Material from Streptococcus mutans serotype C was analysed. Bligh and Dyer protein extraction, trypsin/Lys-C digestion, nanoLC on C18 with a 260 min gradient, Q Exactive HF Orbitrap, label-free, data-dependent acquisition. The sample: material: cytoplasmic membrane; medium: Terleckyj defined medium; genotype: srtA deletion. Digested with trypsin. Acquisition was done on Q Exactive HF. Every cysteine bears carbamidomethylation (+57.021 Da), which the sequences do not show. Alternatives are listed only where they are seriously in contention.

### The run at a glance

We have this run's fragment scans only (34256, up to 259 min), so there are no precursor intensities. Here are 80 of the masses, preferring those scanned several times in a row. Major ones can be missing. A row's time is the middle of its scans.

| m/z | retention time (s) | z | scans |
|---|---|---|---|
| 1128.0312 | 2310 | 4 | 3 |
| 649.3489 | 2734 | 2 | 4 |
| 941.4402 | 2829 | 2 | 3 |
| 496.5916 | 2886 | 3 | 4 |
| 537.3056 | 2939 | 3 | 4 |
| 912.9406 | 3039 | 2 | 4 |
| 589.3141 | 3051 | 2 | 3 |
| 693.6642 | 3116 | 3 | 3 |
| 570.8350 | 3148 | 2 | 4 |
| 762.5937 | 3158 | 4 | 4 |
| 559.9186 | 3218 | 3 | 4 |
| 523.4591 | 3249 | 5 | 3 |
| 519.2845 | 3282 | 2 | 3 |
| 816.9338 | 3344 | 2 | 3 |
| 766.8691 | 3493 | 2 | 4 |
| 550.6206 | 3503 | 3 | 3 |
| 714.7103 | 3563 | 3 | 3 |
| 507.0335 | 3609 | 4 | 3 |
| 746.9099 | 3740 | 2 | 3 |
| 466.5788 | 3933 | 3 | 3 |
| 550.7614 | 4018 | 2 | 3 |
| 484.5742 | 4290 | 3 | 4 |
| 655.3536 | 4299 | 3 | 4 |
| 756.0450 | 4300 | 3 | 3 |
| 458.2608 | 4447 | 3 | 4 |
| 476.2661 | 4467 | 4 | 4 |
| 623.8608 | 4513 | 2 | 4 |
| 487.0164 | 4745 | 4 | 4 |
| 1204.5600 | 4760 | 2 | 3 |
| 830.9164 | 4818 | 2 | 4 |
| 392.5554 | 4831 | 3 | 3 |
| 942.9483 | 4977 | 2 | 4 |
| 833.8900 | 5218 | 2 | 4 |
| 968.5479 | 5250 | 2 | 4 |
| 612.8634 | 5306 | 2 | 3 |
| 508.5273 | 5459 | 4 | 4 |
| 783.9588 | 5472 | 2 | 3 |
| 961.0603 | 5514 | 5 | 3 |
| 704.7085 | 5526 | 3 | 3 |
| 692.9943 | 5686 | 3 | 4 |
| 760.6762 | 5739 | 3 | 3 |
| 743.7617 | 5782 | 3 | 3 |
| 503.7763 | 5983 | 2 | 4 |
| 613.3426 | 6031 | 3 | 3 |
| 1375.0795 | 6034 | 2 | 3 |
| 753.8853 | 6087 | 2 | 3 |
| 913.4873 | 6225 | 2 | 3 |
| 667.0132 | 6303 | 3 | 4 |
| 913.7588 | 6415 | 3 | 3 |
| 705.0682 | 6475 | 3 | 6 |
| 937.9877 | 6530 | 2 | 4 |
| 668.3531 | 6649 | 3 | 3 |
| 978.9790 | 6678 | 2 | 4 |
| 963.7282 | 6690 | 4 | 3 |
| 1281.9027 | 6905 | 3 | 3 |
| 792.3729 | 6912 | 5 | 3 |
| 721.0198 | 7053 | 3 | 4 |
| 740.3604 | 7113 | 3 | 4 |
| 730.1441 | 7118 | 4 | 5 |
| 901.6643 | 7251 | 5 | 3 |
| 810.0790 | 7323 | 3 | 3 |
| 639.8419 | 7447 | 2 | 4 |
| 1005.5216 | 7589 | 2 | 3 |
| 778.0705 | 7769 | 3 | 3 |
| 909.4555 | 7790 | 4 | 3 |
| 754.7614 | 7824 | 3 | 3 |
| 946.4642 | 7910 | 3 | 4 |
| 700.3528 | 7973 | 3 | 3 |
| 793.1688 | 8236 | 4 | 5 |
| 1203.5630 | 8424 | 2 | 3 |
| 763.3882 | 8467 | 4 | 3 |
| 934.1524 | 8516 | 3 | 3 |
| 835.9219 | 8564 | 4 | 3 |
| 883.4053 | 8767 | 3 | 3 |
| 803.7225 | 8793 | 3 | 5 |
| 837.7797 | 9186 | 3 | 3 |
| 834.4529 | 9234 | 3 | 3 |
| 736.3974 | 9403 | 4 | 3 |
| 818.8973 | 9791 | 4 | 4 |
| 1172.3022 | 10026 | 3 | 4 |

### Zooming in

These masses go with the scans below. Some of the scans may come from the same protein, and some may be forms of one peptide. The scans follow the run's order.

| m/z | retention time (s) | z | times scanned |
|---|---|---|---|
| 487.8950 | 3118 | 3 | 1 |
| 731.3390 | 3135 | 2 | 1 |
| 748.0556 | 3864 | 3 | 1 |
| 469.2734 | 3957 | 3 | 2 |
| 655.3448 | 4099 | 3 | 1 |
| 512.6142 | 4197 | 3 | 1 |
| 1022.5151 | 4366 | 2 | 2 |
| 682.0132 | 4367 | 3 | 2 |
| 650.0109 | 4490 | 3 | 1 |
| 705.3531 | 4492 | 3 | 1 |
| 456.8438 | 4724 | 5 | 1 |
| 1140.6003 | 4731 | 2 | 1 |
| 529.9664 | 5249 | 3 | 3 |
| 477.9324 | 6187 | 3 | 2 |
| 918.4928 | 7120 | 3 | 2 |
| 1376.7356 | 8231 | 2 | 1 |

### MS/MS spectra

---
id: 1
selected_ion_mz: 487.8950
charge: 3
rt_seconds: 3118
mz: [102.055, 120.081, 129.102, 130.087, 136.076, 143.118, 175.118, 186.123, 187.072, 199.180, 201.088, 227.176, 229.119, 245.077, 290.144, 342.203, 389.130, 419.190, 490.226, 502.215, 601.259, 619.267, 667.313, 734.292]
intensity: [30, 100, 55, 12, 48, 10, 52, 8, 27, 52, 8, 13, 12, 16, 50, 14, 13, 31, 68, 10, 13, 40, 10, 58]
Ion assignments:
175.118,y1
290.144,y2
419.190,y3
490.226,y4
619.267,y5
734.292,y6
227.176,b2
342.203,b3
601.259,y5-H2O
199.180,a2
187.072,internal DA
201.088,internal EA
229.119,internal ID
245.077,internal DE
389.130,internal DASD
102.055,immonium E
Interpretation: IIDASDIDEAEDR, probability 0.99
Protein: ATP-dependent zinc metalloprotease FtsH (ftsH, Q8DWM7)

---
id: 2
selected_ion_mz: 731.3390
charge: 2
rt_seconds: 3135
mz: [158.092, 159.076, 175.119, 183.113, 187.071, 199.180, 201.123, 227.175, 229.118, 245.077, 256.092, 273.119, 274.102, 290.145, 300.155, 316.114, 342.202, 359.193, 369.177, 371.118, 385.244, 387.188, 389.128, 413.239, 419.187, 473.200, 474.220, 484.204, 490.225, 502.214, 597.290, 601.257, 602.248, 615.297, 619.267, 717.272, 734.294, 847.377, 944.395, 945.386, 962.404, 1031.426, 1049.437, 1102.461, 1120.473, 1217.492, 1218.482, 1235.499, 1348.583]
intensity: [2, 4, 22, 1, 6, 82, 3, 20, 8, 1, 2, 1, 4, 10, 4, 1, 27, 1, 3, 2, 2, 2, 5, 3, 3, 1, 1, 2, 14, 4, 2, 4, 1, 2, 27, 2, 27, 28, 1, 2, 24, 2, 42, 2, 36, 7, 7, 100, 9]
Same neutral mass as scan 1, in a different charge state and at about the same time. Recurring here: scan 1's b2, b3, y1, y2, y3, y4, y5 and y6.
Ion assignments:
175.119,y1
290.145,y2
419.187,y3
490.225,y4
619.267,y5
734.294,y6
847.377,y7
962.404,y8
1049.437,y9
1120.473,y10
1235.499,y11
1348.583,y12
227.175,b2
342.202,b3
413.239,b4
615.297,b6
158.092,y1-NH3
273.119,y2-NH3
473.200,y4-NH3
601.257,y5-H2O
717.272,y6-NH3
944.395,y8-H2O
945.386,y8-NH3
1031.426,y9-H2O
1102.461,y10-H2O
1217.492,y11-H2O
1218.482,y11-NH3
597.290,b6-H2O
199.180,a2
385.244,a4
159.076,internal AS
187.071,internal DA
201.123,internal ID-CO
229.118,internal ID
245.077,internal DE
256.092,internal DAS-H2O
274.102,internal DAS
300.155,internal IDA
316.114,internal DEA
387.188,internal IDAS
389.128,internal DASD
Interpretation: IIDASDIDEAEDR, probability 0.99
Protein: ATP-dependent zinc metalloprotease FtsH (ftsH, Q8DWM7)

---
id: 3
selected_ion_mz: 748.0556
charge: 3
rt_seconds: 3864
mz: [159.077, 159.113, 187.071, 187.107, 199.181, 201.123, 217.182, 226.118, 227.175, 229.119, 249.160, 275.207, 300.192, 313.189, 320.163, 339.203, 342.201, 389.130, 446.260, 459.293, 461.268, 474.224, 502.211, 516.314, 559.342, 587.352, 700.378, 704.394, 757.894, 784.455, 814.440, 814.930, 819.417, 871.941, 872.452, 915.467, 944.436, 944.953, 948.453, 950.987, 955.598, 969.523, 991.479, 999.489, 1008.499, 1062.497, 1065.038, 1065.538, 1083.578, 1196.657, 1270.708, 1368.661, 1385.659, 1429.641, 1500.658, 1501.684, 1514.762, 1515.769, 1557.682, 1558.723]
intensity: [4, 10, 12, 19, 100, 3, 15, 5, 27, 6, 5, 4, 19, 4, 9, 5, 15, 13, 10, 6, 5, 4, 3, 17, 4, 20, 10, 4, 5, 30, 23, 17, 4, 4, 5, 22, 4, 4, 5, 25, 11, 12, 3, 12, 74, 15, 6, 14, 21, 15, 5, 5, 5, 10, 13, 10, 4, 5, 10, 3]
Compared with scan 2, this peptide measures about 780.48 Da heavier. Recurring here: that scan's b2 and b3. Moved by the same mass: that scan's y1 to 955.598 (y9 here), y4 to 1270.708 (y12 here), y6 to 1514.762 (y14 here).
Ion assignments:
275.207,y2
459.293,y4
516.314,y5
587.352,y6
955.598,y9
1270.708,y12
700.378,y13++
1514.762,y14
757.894,y14++
814.440,y15++
871.941,y16++
915.467,y17++
950.987,y18++
1008.499,y19++
1065.038,y20++
227.175,b2
342.201,b3
999.489,y19-H2O++
819.417,b15-H2O++
199.181,a2
159.077,internal AS
187.071,internal DA
201.123,internal ID-CO
226.118,internal AGP
229.119,internal ID
313.189,internal PSK
339.203,internal IAGP
389.130,internal DASD
1065.538,y20++ isotope
1515.769,y14 isotope
Interpretation: IIDASDIDEAEDRVIAGPSKK, probability 0.99
Protein: ATP-dependent zinc metalloprotease FtsH (ftsH, Q8DWM7)

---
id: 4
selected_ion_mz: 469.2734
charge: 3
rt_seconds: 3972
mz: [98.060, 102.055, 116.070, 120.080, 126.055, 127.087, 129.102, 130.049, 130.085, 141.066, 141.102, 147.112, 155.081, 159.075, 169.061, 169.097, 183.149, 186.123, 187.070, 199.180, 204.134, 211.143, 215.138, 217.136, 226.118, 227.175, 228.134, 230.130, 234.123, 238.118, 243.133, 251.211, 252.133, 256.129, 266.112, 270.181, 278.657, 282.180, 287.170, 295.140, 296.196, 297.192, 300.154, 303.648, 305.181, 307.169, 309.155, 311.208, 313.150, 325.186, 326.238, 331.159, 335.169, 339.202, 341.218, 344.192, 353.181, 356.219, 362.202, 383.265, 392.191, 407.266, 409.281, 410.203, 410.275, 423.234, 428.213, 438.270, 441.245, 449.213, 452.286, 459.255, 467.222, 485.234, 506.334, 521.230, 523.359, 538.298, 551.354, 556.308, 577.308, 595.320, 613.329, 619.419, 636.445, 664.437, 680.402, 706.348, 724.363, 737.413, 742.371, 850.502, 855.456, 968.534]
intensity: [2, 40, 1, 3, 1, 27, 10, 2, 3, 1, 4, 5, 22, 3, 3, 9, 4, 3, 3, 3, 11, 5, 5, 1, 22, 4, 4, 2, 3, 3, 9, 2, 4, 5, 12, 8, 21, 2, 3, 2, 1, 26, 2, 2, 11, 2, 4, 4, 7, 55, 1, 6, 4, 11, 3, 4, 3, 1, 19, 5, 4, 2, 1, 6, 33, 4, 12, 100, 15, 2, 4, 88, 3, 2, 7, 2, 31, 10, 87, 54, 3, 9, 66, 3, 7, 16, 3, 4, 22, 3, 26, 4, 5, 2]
Ion assignments:
147.112,y1
204.134,y2
305.181,y3
362.202,y4
459.255,y5
230.130,y5++
556.308,y6
278.657,y6++
613.329,y7
307.169,y7++
742.371,y8
855.456,y9
968.534,y10
211.143,b2
282.180,b3
339.202,b4
438.270,b5
551.354,b6
664.437,b7
850.502,b9
129.102,y1-H2O
130.085,y1-NH3
186.123,y2-H2O
287.170,y3-H2O
344.192,y4-H2O
441.245,y5-H2O
538.298,y6-H2O
595.320,y7-H2O
724.363,y8-H2O
183.149,a2
311.208,a4
410.275,a5
523.359,a6
636.445,a7
127.087,internal GP-CO
141.066,internal GT-H2O
141.102,internal PA-CO
155.081,internal GP
159.075,internal GT
169.061,internal EG-H2O
169.097,internal PA
187.070,internal EG
199.180,internal LL-CO
215.138,internal LE-CO
226.118,internal PAG
227.175,internal LL
228.134,internal AGV
238.118,internal PGT-H2O
243.133,internal LE
252.133,internal GPP
256.129,internal PGT
270.181,internal GVL
300.154,internal LEG
309.155,internal GPPG
313.150,internal PGTG
325.186,internal PAGV
341.218,internal AGVL
353.181,internal PPGT
356.219,internal LLE
383.265,internal GVLL
410.203,internal PPGTG
102.055,immonium E
Interpretation: IPAGVLLEGPPGTGK, probability 0.99
Protein: ATP-dependent zinc metalloprotease FtsH (ftsH, Q8DWM7)

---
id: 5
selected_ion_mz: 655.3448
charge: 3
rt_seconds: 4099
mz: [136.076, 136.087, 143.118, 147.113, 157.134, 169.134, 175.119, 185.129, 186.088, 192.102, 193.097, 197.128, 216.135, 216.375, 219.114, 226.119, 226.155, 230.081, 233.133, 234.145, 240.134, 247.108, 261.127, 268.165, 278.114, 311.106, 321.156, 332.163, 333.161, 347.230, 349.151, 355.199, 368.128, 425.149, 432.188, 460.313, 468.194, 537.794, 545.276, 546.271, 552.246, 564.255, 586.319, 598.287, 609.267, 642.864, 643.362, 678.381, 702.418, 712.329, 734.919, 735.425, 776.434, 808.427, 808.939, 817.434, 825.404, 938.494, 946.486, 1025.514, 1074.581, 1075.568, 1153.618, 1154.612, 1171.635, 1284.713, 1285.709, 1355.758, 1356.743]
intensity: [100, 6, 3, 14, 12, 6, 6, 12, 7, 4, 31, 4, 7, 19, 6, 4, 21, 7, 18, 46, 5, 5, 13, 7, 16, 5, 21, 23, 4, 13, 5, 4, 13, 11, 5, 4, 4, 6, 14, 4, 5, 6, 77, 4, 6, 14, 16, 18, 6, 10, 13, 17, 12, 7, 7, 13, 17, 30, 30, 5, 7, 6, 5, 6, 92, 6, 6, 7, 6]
Ion assignments:
147.113,y1
234.145,y2
347.230,y3
460.313,y4
702.418,y6
817.434,y7
946.486,y8
1074.581,y9
537.794,y9++
1171.635,y10
586.319,y10++
1284.713,y11
642.864,y11++
1355.758,y12
678.381,y12++
734.919,y13++
186.088,b3
349.151,b4
609.267,b6
216.135,y2-H2O
1153.618,y10-H2O
1154.612,y10-NH3
432.188,b5-CH4SO
545.276,b6-CH4SO
321.156,a4
157.134,internal IA-CO
185.129,internal IA
226.155,internal PK
233.133,internal M[Oxidation]I-CO
261.127,internal M[Oxidation]I
278.114,internal GGY
311.106,internal YM[Oxidation]
332.163,internal M[Oxidation]IA
355.199,internal PKE
368.128,internal GYM[Oxidation]
425.149,internal GGYM[Oxidation]
598.287,internal PKEDQ
712.329,internal PKEDQN
136.076,immonium Y
643.362,y11++ isotope
735.425,y13++ isotope
1285.709,y11 isotope
Interpretation: AGGYM[Oxidation]IALPKEDQNLLSK, probability 0.99
Protein: ATP-dependent zinc metalloprotease FtsH (ftsH, Q8DWM7)

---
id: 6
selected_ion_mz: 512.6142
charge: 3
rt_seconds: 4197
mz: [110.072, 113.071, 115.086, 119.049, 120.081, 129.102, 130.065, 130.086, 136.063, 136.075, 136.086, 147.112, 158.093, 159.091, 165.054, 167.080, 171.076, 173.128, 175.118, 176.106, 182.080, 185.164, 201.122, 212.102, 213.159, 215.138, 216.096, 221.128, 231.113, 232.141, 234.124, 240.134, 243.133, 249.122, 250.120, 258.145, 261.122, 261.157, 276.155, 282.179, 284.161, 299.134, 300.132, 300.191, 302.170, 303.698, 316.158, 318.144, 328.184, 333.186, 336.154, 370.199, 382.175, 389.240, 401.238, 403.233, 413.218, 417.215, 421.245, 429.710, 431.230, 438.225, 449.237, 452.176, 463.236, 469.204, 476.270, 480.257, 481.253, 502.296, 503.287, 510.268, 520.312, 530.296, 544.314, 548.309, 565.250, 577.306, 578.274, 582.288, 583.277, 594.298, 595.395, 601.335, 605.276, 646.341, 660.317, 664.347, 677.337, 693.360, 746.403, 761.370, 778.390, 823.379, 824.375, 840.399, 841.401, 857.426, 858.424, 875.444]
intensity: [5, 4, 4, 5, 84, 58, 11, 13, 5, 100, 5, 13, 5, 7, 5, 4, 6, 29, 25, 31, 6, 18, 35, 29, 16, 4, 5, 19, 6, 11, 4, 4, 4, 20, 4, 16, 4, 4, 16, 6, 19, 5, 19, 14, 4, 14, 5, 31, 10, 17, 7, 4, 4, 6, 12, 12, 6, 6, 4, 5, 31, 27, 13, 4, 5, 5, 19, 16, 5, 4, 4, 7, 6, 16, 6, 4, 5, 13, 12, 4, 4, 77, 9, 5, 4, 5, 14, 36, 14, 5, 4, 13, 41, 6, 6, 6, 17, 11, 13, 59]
Ion assignments:
147.112,y1
276.155,y2
389.240,y3
476.270,y4
664.347,y6
778.390,y7
875.444,y8
438.225,y8++
249.122,b2
336.154,b3
449.237,b4
548.309,b5
129.102,y1-H2O
130.086,y1-NH3
258.145,y2-H2O
646.341,y6-H2O
761.370,y7-NH3
857.426,y8-H2O
858.424,y8-NH3
429.710,y8-NH3++
231.113,b2-H2O
318.144,b3-H2O
431.230,b4-H2O
530.296,b5-H2O
221.128,a2
421.245,a4
520.312,a5
282.179,internal SIV-H2O
284.161,internal TSI-H2O
299.134,internal PNS
300.191,internal SIV
302.170,internal TSI
401.238,internal TSIV
120.081,immonium F
Interpretation: FTSIVLPNSTSIEK, probability 0.99
Protein: ATP-dependent zinc metalloprotease FtsH (ftsH, Q8DWM7)
Probable co-eluting peptide: KFWTNYVNFTGR (3+, m/z 511.59): y1 175.118, y2 232.141, y3 333.186, y4 480.257, y5 594.298, b5 677.337, b6 840.399

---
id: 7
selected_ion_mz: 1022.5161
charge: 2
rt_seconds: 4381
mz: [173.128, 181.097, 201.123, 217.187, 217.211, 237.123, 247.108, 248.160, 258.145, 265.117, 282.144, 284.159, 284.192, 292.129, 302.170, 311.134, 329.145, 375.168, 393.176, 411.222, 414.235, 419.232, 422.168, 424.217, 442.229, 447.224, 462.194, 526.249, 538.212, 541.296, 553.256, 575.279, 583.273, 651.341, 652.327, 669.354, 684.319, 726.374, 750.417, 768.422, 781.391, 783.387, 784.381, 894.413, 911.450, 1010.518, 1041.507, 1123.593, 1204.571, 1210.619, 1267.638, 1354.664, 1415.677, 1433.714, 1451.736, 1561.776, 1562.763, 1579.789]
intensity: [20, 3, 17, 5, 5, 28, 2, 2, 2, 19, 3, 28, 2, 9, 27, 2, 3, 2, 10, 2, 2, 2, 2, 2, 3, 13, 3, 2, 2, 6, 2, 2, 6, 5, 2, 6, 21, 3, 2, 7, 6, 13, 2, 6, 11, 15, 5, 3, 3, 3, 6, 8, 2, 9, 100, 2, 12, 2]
Ion assignments:
248.160,y2
411.222,y3
526.249,y4
583.273,y5
684.319,y6
783.387,y7
911.450,y8
1010.518,y9
1123.593,y10
1210.619,y11
1267.638,y12
1354.664,y13
1451.736,y14
726.374,y14++
1579.789,y15
201.123,b2
302.170,b3
894.413,y8-NH3
1433.714,y14-H2O
1561.776,y15-H2O
1562.763,y15-NH3
781.391,y15-H2O++
284.159,b3-H2O
447.224,b4-H2O
575.279,b5-H2O
173.128,a2
237.123,internal TY-CO
247.108,internal TY-H2O
258.145,internal GSI
265.117,internal TY
292.129,internal YQ
329.145,internal PSGS
375.168,internal TYQ-H2O
393.176,internal TYQ
442.229,internal PSGSI
541.296,internal PSGSIV
Interpretation: SITYQPSGSIVQVTGDYTK, probability 0.99
Protein: ATP-dependent zinc metalloprotease FtsH (ftsH, Q8DWM7)

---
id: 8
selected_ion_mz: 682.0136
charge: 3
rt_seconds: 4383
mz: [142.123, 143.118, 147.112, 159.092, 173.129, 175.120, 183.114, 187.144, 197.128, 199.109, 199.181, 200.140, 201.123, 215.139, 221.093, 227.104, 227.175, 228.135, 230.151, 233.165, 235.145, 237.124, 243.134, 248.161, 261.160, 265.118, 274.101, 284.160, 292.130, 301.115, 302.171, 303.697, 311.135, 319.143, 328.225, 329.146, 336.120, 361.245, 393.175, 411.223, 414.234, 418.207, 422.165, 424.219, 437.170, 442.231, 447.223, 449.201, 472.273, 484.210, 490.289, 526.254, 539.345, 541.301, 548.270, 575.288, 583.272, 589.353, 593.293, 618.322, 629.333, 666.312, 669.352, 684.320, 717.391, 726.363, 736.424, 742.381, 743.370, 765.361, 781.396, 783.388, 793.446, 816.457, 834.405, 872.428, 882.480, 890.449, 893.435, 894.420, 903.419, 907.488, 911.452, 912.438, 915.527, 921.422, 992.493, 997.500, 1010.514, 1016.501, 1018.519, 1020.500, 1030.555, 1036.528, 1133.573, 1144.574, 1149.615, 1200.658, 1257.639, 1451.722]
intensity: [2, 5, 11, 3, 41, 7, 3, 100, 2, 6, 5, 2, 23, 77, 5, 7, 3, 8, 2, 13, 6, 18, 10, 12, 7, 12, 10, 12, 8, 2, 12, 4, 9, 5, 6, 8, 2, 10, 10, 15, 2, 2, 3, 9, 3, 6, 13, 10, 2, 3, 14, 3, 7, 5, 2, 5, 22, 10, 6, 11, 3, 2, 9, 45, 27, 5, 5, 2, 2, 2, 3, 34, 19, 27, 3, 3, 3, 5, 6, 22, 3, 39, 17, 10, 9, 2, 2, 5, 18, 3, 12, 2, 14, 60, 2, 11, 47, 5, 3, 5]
The same neutral mass as scan 7, at another charge and at about the same time. The peaks in common include that scan's y3, y4, y5, y6, y7, y8, y9 and y14.
Ion assignments:
147.112,y1
248.161,y2
411.223,y3
526.254,y4
583.272,y5
684.320,y6
783.388,y7
911.452,y8
1010.514,y9
1451.722,y14
201.123,b2
302.171,b3
593.293,b5
834.405,b8
921.422,b9
1133.573,b11
230.151,y2-H2O
666.312,y6-H2O
893.435,y8-H2O
894.420,y8-NH3
992.493,y9-H2O
781.396,y15-H2O++
183.114,b2-H2O
284.160,b3-H2O
447.223,b4-H2O
575.288,b5-H2O
903.419,b9-H2O
1016.501,b10-H2O
173.129,a2
274.101,internal TGD
329.146,internal PSGS
336.120,internal GDY
393.175,internal TYQ
442.231,internal PSGSI
541.301,internal PSGSIV
Interpretation: SITYQPSGSIVQVTGDYTK, probability 0.99
Protein: ATP-dependent zinc metalloprotease FtsH (ftsH, Q8DWM7)
Probable co-eluting peptide: TLIENGFVETIK (2+, m/z 682.38): b2 215.139, b3 328.225, y3 361.245, y4 490.289, y5 589.353, y6 736.424, y7 793.446, y8 907.488, y9 1036.528, y10 1149.615

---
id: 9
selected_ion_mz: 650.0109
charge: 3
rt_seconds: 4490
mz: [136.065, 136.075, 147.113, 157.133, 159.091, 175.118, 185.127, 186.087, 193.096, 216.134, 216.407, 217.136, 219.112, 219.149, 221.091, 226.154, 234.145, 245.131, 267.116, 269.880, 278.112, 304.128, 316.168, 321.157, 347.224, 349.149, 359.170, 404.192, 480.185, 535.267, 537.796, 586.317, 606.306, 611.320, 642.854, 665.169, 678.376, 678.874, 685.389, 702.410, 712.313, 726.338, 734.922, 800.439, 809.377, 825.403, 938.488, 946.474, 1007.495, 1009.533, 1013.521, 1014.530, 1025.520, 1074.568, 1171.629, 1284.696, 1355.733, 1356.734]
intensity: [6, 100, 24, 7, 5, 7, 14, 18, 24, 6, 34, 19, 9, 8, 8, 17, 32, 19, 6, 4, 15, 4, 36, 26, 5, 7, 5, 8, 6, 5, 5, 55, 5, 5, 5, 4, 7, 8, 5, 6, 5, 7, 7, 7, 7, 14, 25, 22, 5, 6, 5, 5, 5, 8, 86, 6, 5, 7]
Against scan 5, this peptide measures about 16.00 Da lighter. The peaks in common include scan 5's y9++, y10, y10++, y11, y11++, y12, y12++ and y13++.
Ion assignments:
147.113,y1
234.145,y2
347.224,y3
702.410,y6
946.474,y8
1074.568,y9
537.796,y9++
1171.629,y10
586.317,y10++
1284.696,y11
642.854,y11++
1355.733,y12
678.376,y12++
734.922,y13++
800.439,y14++
186.087,b3
349.149,b4
480.185,b5
216.134,y2-H2O
685.389,y6-NH3
157.133,internal IA-CO
185.127,internal IA
193.096,internal GY-CO
217.136,internal MI-CO
221.091,internal GY
226.154,internal PK
245.131,internal MI
278.112,internal GGY
316.168,internal MIA
136.075,immonium Y
678.874,y12++ isotope
1356.734,y12 isotope
Interpretation: AGGYMIALPKEDQNLLSK, probability 0.99
Protein: ATP-dependent zinc metalloprotease FtsH (ftsH, Q8DWM7)

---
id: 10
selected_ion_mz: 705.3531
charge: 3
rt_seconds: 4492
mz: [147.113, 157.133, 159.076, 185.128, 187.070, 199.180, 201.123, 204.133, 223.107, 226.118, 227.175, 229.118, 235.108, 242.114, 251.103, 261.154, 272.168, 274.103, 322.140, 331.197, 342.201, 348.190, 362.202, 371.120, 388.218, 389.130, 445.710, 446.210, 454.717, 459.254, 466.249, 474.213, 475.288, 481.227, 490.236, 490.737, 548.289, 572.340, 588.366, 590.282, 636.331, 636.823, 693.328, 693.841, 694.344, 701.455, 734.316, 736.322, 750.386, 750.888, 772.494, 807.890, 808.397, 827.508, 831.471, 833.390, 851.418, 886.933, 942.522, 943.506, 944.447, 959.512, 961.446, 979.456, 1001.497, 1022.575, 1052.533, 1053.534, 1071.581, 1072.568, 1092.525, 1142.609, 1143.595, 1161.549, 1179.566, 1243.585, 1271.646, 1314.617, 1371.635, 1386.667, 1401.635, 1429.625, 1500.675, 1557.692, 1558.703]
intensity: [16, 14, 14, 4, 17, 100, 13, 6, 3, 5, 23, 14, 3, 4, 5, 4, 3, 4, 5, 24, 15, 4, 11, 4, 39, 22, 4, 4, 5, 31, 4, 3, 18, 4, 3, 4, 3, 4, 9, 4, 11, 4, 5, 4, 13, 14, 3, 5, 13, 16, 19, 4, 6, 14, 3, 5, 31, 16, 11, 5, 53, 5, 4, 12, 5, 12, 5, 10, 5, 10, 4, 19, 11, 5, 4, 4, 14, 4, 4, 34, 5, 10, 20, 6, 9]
Compared with scan 3, this peptide measures about 128.11 Da lighter. The peaks in common include that scan's b2 and b3. Shifted by that mass, divided by the ion's charge: scan 3's y6 to 459.254 (y5 here), y9 to 827.508 (y8 here), y12 to 1142.609 (y11 here), y13++ to 636.331 (y12++ here), y14 to 1386.667 (y13 here).
Ion assignments:
147.113,y1
331.197,y3
388.218,y4
459.254,y5
572.340,y6
827.508,y8
1071.581,y10
1142.609,y11
1271.646,y12
636.331,y12++
1386.667,y13
693.841,y13++
750.386,y14++
807.890,y15++
851.418,y16++
886.933,y17++
944.447,y18++
227.175,b2
342.201,b3
199.180,a2
157.133,internal IA-CO
159.076,internal AS
185.128,internal IA
187.070,internal DA
201.123,internal ID-CO
226.118,internal AGP
229.118,internal ID
242.114,internal GPS
274.103,internal DAS
389.130,internal DASD
750.888,y14++ isotope
808.397,y15++ isotope
Interpretation: IIDASDIDEAEDRVIAGPSK, probability 0.90
Protein: ATP-dependent zinc metalloprotease FtsH (ftsH, Q8DWM7)

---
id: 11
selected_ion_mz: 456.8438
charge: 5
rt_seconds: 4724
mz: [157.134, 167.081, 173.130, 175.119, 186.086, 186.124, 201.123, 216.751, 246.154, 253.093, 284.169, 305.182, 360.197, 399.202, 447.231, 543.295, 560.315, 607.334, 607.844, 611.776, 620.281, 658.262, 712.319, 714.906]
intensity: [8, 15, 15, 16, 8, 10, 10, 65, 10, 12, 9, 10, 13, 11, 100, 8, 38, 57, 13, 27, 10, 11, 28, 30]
Ion assignments:
175.119,y1
246.154,y2
360.197,y3
447.231,y4
560.315,y5
620.281,b11++
173.130,internal LS-CO
186.086,internal NA
201.123,internal LS
Interpretation: QMIAYHEAGHTIVGLVLSNAR, probability 0.90
Protein: ATP-dependent zinc metalloprotease FtsH (ftsH, Q8DWM7)

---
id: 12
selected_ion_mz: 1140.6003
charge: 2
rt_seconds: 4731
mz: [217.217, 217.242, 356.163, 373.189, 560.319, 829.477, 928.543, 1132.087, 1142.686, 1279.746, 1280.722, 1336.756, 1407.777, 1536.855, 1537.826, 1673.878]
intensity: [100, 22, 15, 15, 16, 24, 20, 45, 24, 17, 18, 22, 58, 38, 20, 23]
Ion assignments:
560.319,y5
829.477,y8
928.543,y9
1142.686,y11
1279.746,y12
1336.756,y13
1536.855,y15
1673.878,y16
373.189,b3
356.163,b3-NH3
1132.087,parent-NH3++
Interpretation: QMIAYHEAGHTIVGLVLSNAR, probability 0.90
Protein: ATP-dependent zinc metalloprotease FtsH (ftsH, Q8DWM7)

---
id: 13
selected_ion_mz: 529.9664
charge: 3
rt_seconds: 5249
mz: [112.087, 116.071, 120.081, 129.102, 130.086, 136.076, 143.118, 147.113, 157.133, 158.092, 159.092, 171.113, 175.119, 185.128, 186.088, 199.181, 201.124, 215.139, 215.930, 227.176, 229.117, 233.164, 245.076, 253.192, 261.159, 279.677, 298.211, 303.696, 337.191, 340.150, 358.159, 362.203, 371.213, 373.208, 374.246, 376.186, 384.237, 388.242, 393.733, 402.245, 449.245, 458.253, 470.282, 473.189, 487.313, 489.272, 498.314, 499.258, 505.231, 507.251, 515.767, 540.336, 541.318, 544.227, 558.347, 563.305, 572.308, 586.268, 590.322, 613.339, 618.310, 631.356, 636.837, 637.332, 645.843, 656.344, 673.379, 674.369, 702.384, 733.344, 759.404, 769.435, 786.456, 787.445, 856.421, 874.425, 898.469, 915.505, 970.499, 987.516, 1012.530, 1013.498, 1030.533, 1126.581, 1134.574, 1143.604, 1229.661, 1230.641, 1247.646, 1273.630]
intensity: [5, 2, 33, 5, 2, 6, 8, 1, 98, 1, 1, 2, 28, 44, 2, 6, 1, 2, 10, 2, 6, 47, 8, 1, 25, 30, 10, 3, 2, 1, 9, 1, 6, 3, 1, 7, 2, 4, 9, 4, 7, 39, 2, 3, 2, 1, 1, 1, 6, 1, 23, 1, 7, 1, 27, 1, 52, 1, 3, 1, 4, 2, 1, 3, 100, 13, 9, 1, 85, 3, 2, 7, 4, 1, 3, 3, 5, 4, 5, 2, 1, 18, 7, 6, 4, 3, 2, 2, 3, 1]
Ion assignments:
175.119,y1
388.242,y3
487.313,y4
558.347,y5
279.677,y5++
337.191,y6++
786.456,y7
393.733,y7++
458.253,y8++
515.767,y9++
1143.604,y10
572.308,y10++
645.843,y11++
702.384,y12++
185.128,b2
298.211,b3
1030.533,b9
158.092,y1-NH3
371.213,y3-NH3
470.282,y4-NH3
541.318,y5-NH3
656.344,y6-NH3
769.435,y7-NH3
898.469,y8-NH3
449.245,y8-H2O++
1013.498,y9-NH3
507.251,y9-NH3++
1126.581,y10-NH3
563.305,y10-H2O++
636.837,y11-H2O++
637.332,y11-NH3++
1012.530,b9-H2O
157.133,a2
143.118,internal AV-CO
171.113,internal AV
199.181,internal II-CO
201.124,internal ID-CO
227.176,internal II
229.117,internal ID
233.164,internal IF-CO
245.076,internal DE
261.159,internal IF
340.150,internal IDE-H2O
358.159,internal IDE
374.246,internal IIF
376.186,internal FID
384.237,internal AVGR
473.189,internal DEID
489.272,internal IFID
505.231,internal FIDE
112.087,immonium R-NH3
120.081,immonium F
Interpretation: AIIFIDEIDAVGRR, probability 0.99
Protein: ATP-dependent zinc metalloprotease FtsH (ftsH, Q8DWM7)

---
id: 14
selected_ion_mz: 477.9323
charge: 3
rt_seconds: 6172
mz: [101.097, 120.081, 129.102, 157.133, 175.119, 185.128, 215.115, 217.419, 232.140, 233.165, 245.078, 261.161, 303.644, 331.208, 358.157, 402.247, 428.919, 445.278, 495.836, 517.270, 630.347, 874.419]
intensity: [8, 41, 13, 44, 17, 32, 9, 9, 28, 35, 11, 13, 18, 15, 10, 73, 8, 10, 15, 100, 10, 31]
Relative to scan 13, this peptide measures about 156.10 Da lighter. Shared peaks include scan 13's b2 and y1. Moved by the same mass: that scan's y3 to 232.140 (y2 here), y4 to 331.208 (y3 here), y5 to 402.247 (y4 here), y7 to 630.347 (y6 here).
Ion assignments:
175.119,y1
232.140,y2
331.208,y3
402.247,y4
517.270,y5
630.347,y6
874.419,y8
185.128,b2
445.278,b4
215.115,y2-NH3
157.133,a2
233.165,internal IF-CO
245.078,internal DE
261.161,internal IF
358.157,internal IDE
120.081,immonium F
Interpretation: AIIFIDEIDAVGR, probability 0.99
Protein: ATP-dependent zinc metalloprotease FtsH (ftsH, Q8DWM7)

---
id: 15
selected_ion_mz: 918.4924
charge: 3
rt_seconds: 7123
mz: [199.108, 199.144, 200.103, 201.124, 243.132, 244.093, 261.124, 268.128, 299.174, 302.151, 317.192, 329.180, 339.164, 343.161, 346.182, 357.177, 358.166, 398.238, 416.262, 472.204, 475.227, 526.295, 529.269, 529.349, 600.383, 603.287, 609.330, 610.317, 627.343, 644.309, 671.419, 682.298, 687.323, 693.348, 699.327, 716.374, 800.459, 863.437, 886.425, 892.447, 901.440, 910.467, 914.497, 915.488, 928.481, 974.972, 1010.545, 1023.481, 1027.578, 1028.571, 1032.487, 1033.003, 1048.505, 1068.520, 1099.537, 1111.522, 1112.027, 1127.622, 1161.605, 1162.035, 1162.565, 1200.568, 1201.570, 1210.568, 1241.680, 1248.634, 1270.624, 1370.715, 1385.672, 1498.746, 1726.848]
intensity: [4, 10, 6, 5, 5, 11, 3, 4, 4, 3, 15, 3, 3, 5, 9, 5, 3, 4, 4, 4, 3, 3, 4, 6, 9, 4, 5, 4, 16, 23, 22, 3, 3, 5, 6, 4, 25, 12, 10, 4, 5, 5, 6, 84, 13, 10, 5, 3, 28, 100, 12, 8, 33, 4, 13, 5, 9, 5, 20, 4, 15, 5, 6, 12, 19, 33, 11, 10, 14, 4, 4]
Ion assignments:
317.192,y3
416.262,y4
529.349,y5
600.383,y6
671.419,y7
800.459,y8
915.488,y9
1028.571,y10
1127.622,y11
1241.680,y12
1370.715,y13
199.144,b2
398.238,b4
526.295,b5
627.343,b6
928.481,b9
1270.624,b13
609.330,b6-H2O
610.317,b6-NH3
910.467,b9-H2O
199.108,internal TP
200.103,internal AQ
243.132,internal LE
244.093,internal EN
302.151,internal PGF
339.164,internal LEN-H2O
343.161,internal ENV
357.177,internal LEN
472.204,internal DLEN
Interpretation: VVAQQTPGFVGADLENVLN[Deamidated]EAALVAAR, probability 0.99
Protein: ATP-dependent zinc metalloprotease FtsH (ftsH, Q8DWM7)

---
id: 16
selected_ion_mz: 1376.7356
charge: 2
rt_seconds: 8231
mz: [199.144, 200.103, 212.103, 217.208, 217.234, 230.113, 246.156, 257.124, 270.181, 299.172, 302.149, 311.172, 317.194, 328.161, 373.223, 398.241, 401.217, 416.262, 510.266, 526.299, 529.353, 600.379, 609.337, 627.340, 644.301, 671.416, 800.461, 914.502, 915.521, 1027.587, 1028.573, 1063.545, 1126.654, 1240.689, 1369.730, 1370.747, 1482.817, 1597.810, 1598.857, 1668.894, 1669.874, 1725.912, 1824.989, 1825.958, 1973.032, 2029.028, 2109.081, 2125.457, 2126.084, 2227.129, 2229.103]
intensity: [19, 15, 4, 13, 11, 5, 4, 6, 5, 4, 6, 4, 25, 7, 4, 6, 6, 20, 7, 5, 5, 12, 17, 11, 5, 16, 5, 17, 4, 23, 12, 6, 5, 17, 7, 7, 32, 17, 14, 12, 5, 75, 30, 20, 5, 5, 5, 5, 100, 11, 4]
Compared with scan 15, the neutral mass is about 1.00 Da lighter. Recurring here: scan 15's b5, b6, y3, y4, y5, y6, y7 and y8. Moved by the same mass: that scan's y9 to 914.502, y10 to 1027.587, y12 to 1240.689, y13 to 1369.730.
Ion assignments:
246.156,y2
317.194,y3
416.262,y4
529.353,y5
600.379,y6
671.416,y7
800.461,y8
914.502,y9
1027.587,y10
1126.654,y11
1240.689,y12
1369.730,y13
1482.817,y14
1668.894,y16
1824.989,y18
2126.084,y21
1063.545,y21++
2227.129,y22
199.144,b2
270.181,b3
398.241,b4
526.299,b5
627.340,b6
1725.912,b17
2109.081,y21-NH3
609.337,b6-H2O
200.103,internal AQ
212.103,internal QT-H2O
230.113,internal QT
257.124,internal QQ
299.172,internal VAQ
302.149,internal PGF
328.161,internal AQQ
401.217,internal PGFV
Interpretation: VVAQQTPGFVGADLENVLNEAALVAAR, probability 0.99
Protein: ATP-dependent zinc metalloprotease FtsH (ftsH, Q8DWM7)

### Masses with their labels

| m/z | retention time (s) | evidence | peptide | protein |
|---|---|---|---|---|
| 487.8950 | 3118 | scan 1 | IIDASDIDEAEDR | ftsH |
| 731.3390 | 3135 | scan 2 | IIDASDIDEAEDR | ftsH |
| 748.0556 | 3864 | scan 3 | IIDASDIDEAEDRVIAGPSKK | ftsH |
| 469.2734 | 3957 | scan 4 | IPAGVLLEGPPGTGK | ftsH |
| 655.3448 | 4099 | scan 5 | AGGYM[Oxidation]IALPKEDQNLLSK | ftsH |
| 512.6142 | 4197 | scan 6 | FTSIVLPNSTSIEK | ftsH |
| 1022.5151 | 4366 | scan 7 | SITYQPSGSIVQVTGDYTK | ftsH |
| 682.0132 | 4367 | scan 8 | SITYQPSGSIVQVTGDYTK | ftsH |
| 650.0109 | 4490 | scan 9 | AGGYMIALPKEDQNLLSK | ftsH |
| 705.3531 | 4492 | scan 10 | IIDASDIDEAEDRVIAGPSK | ftsH |
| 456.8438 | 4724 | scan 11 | QMIAYHEAGHTIVGLVLSNAR | ftsH |
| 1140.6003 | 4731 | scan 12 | QMIAYHEAGHTIVGLVLSNAR | ftsH |
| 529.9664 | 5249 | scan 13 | AIIFIDEIDAVGRR | ftsH |
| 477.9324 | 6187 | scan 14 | AIIFIDEIDAVGR | ftsH |
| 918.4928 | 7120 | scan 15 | VVAQQTPGFVGADLENVLN[Deamidated]EAALVAAR | ftsH |
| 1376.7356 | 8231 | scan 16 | VVAQQTPGFVGADLENVLNEAALVAAR | ftsH |

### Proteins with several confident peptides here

- Scans 1, 2, 3, 4, 5, 6, 7, 8, 9, 10, 11, 12, 13, 14, 15 and 16: 11 peptides of ATP-dependent zinc metalloprotease FtsH (ftsH, Q8DWM7). These scans cover residues 57-75, 98-111, 218-232, 280-293, 382-408, 413-433, 443-463 and 476-493 of its 656 residues.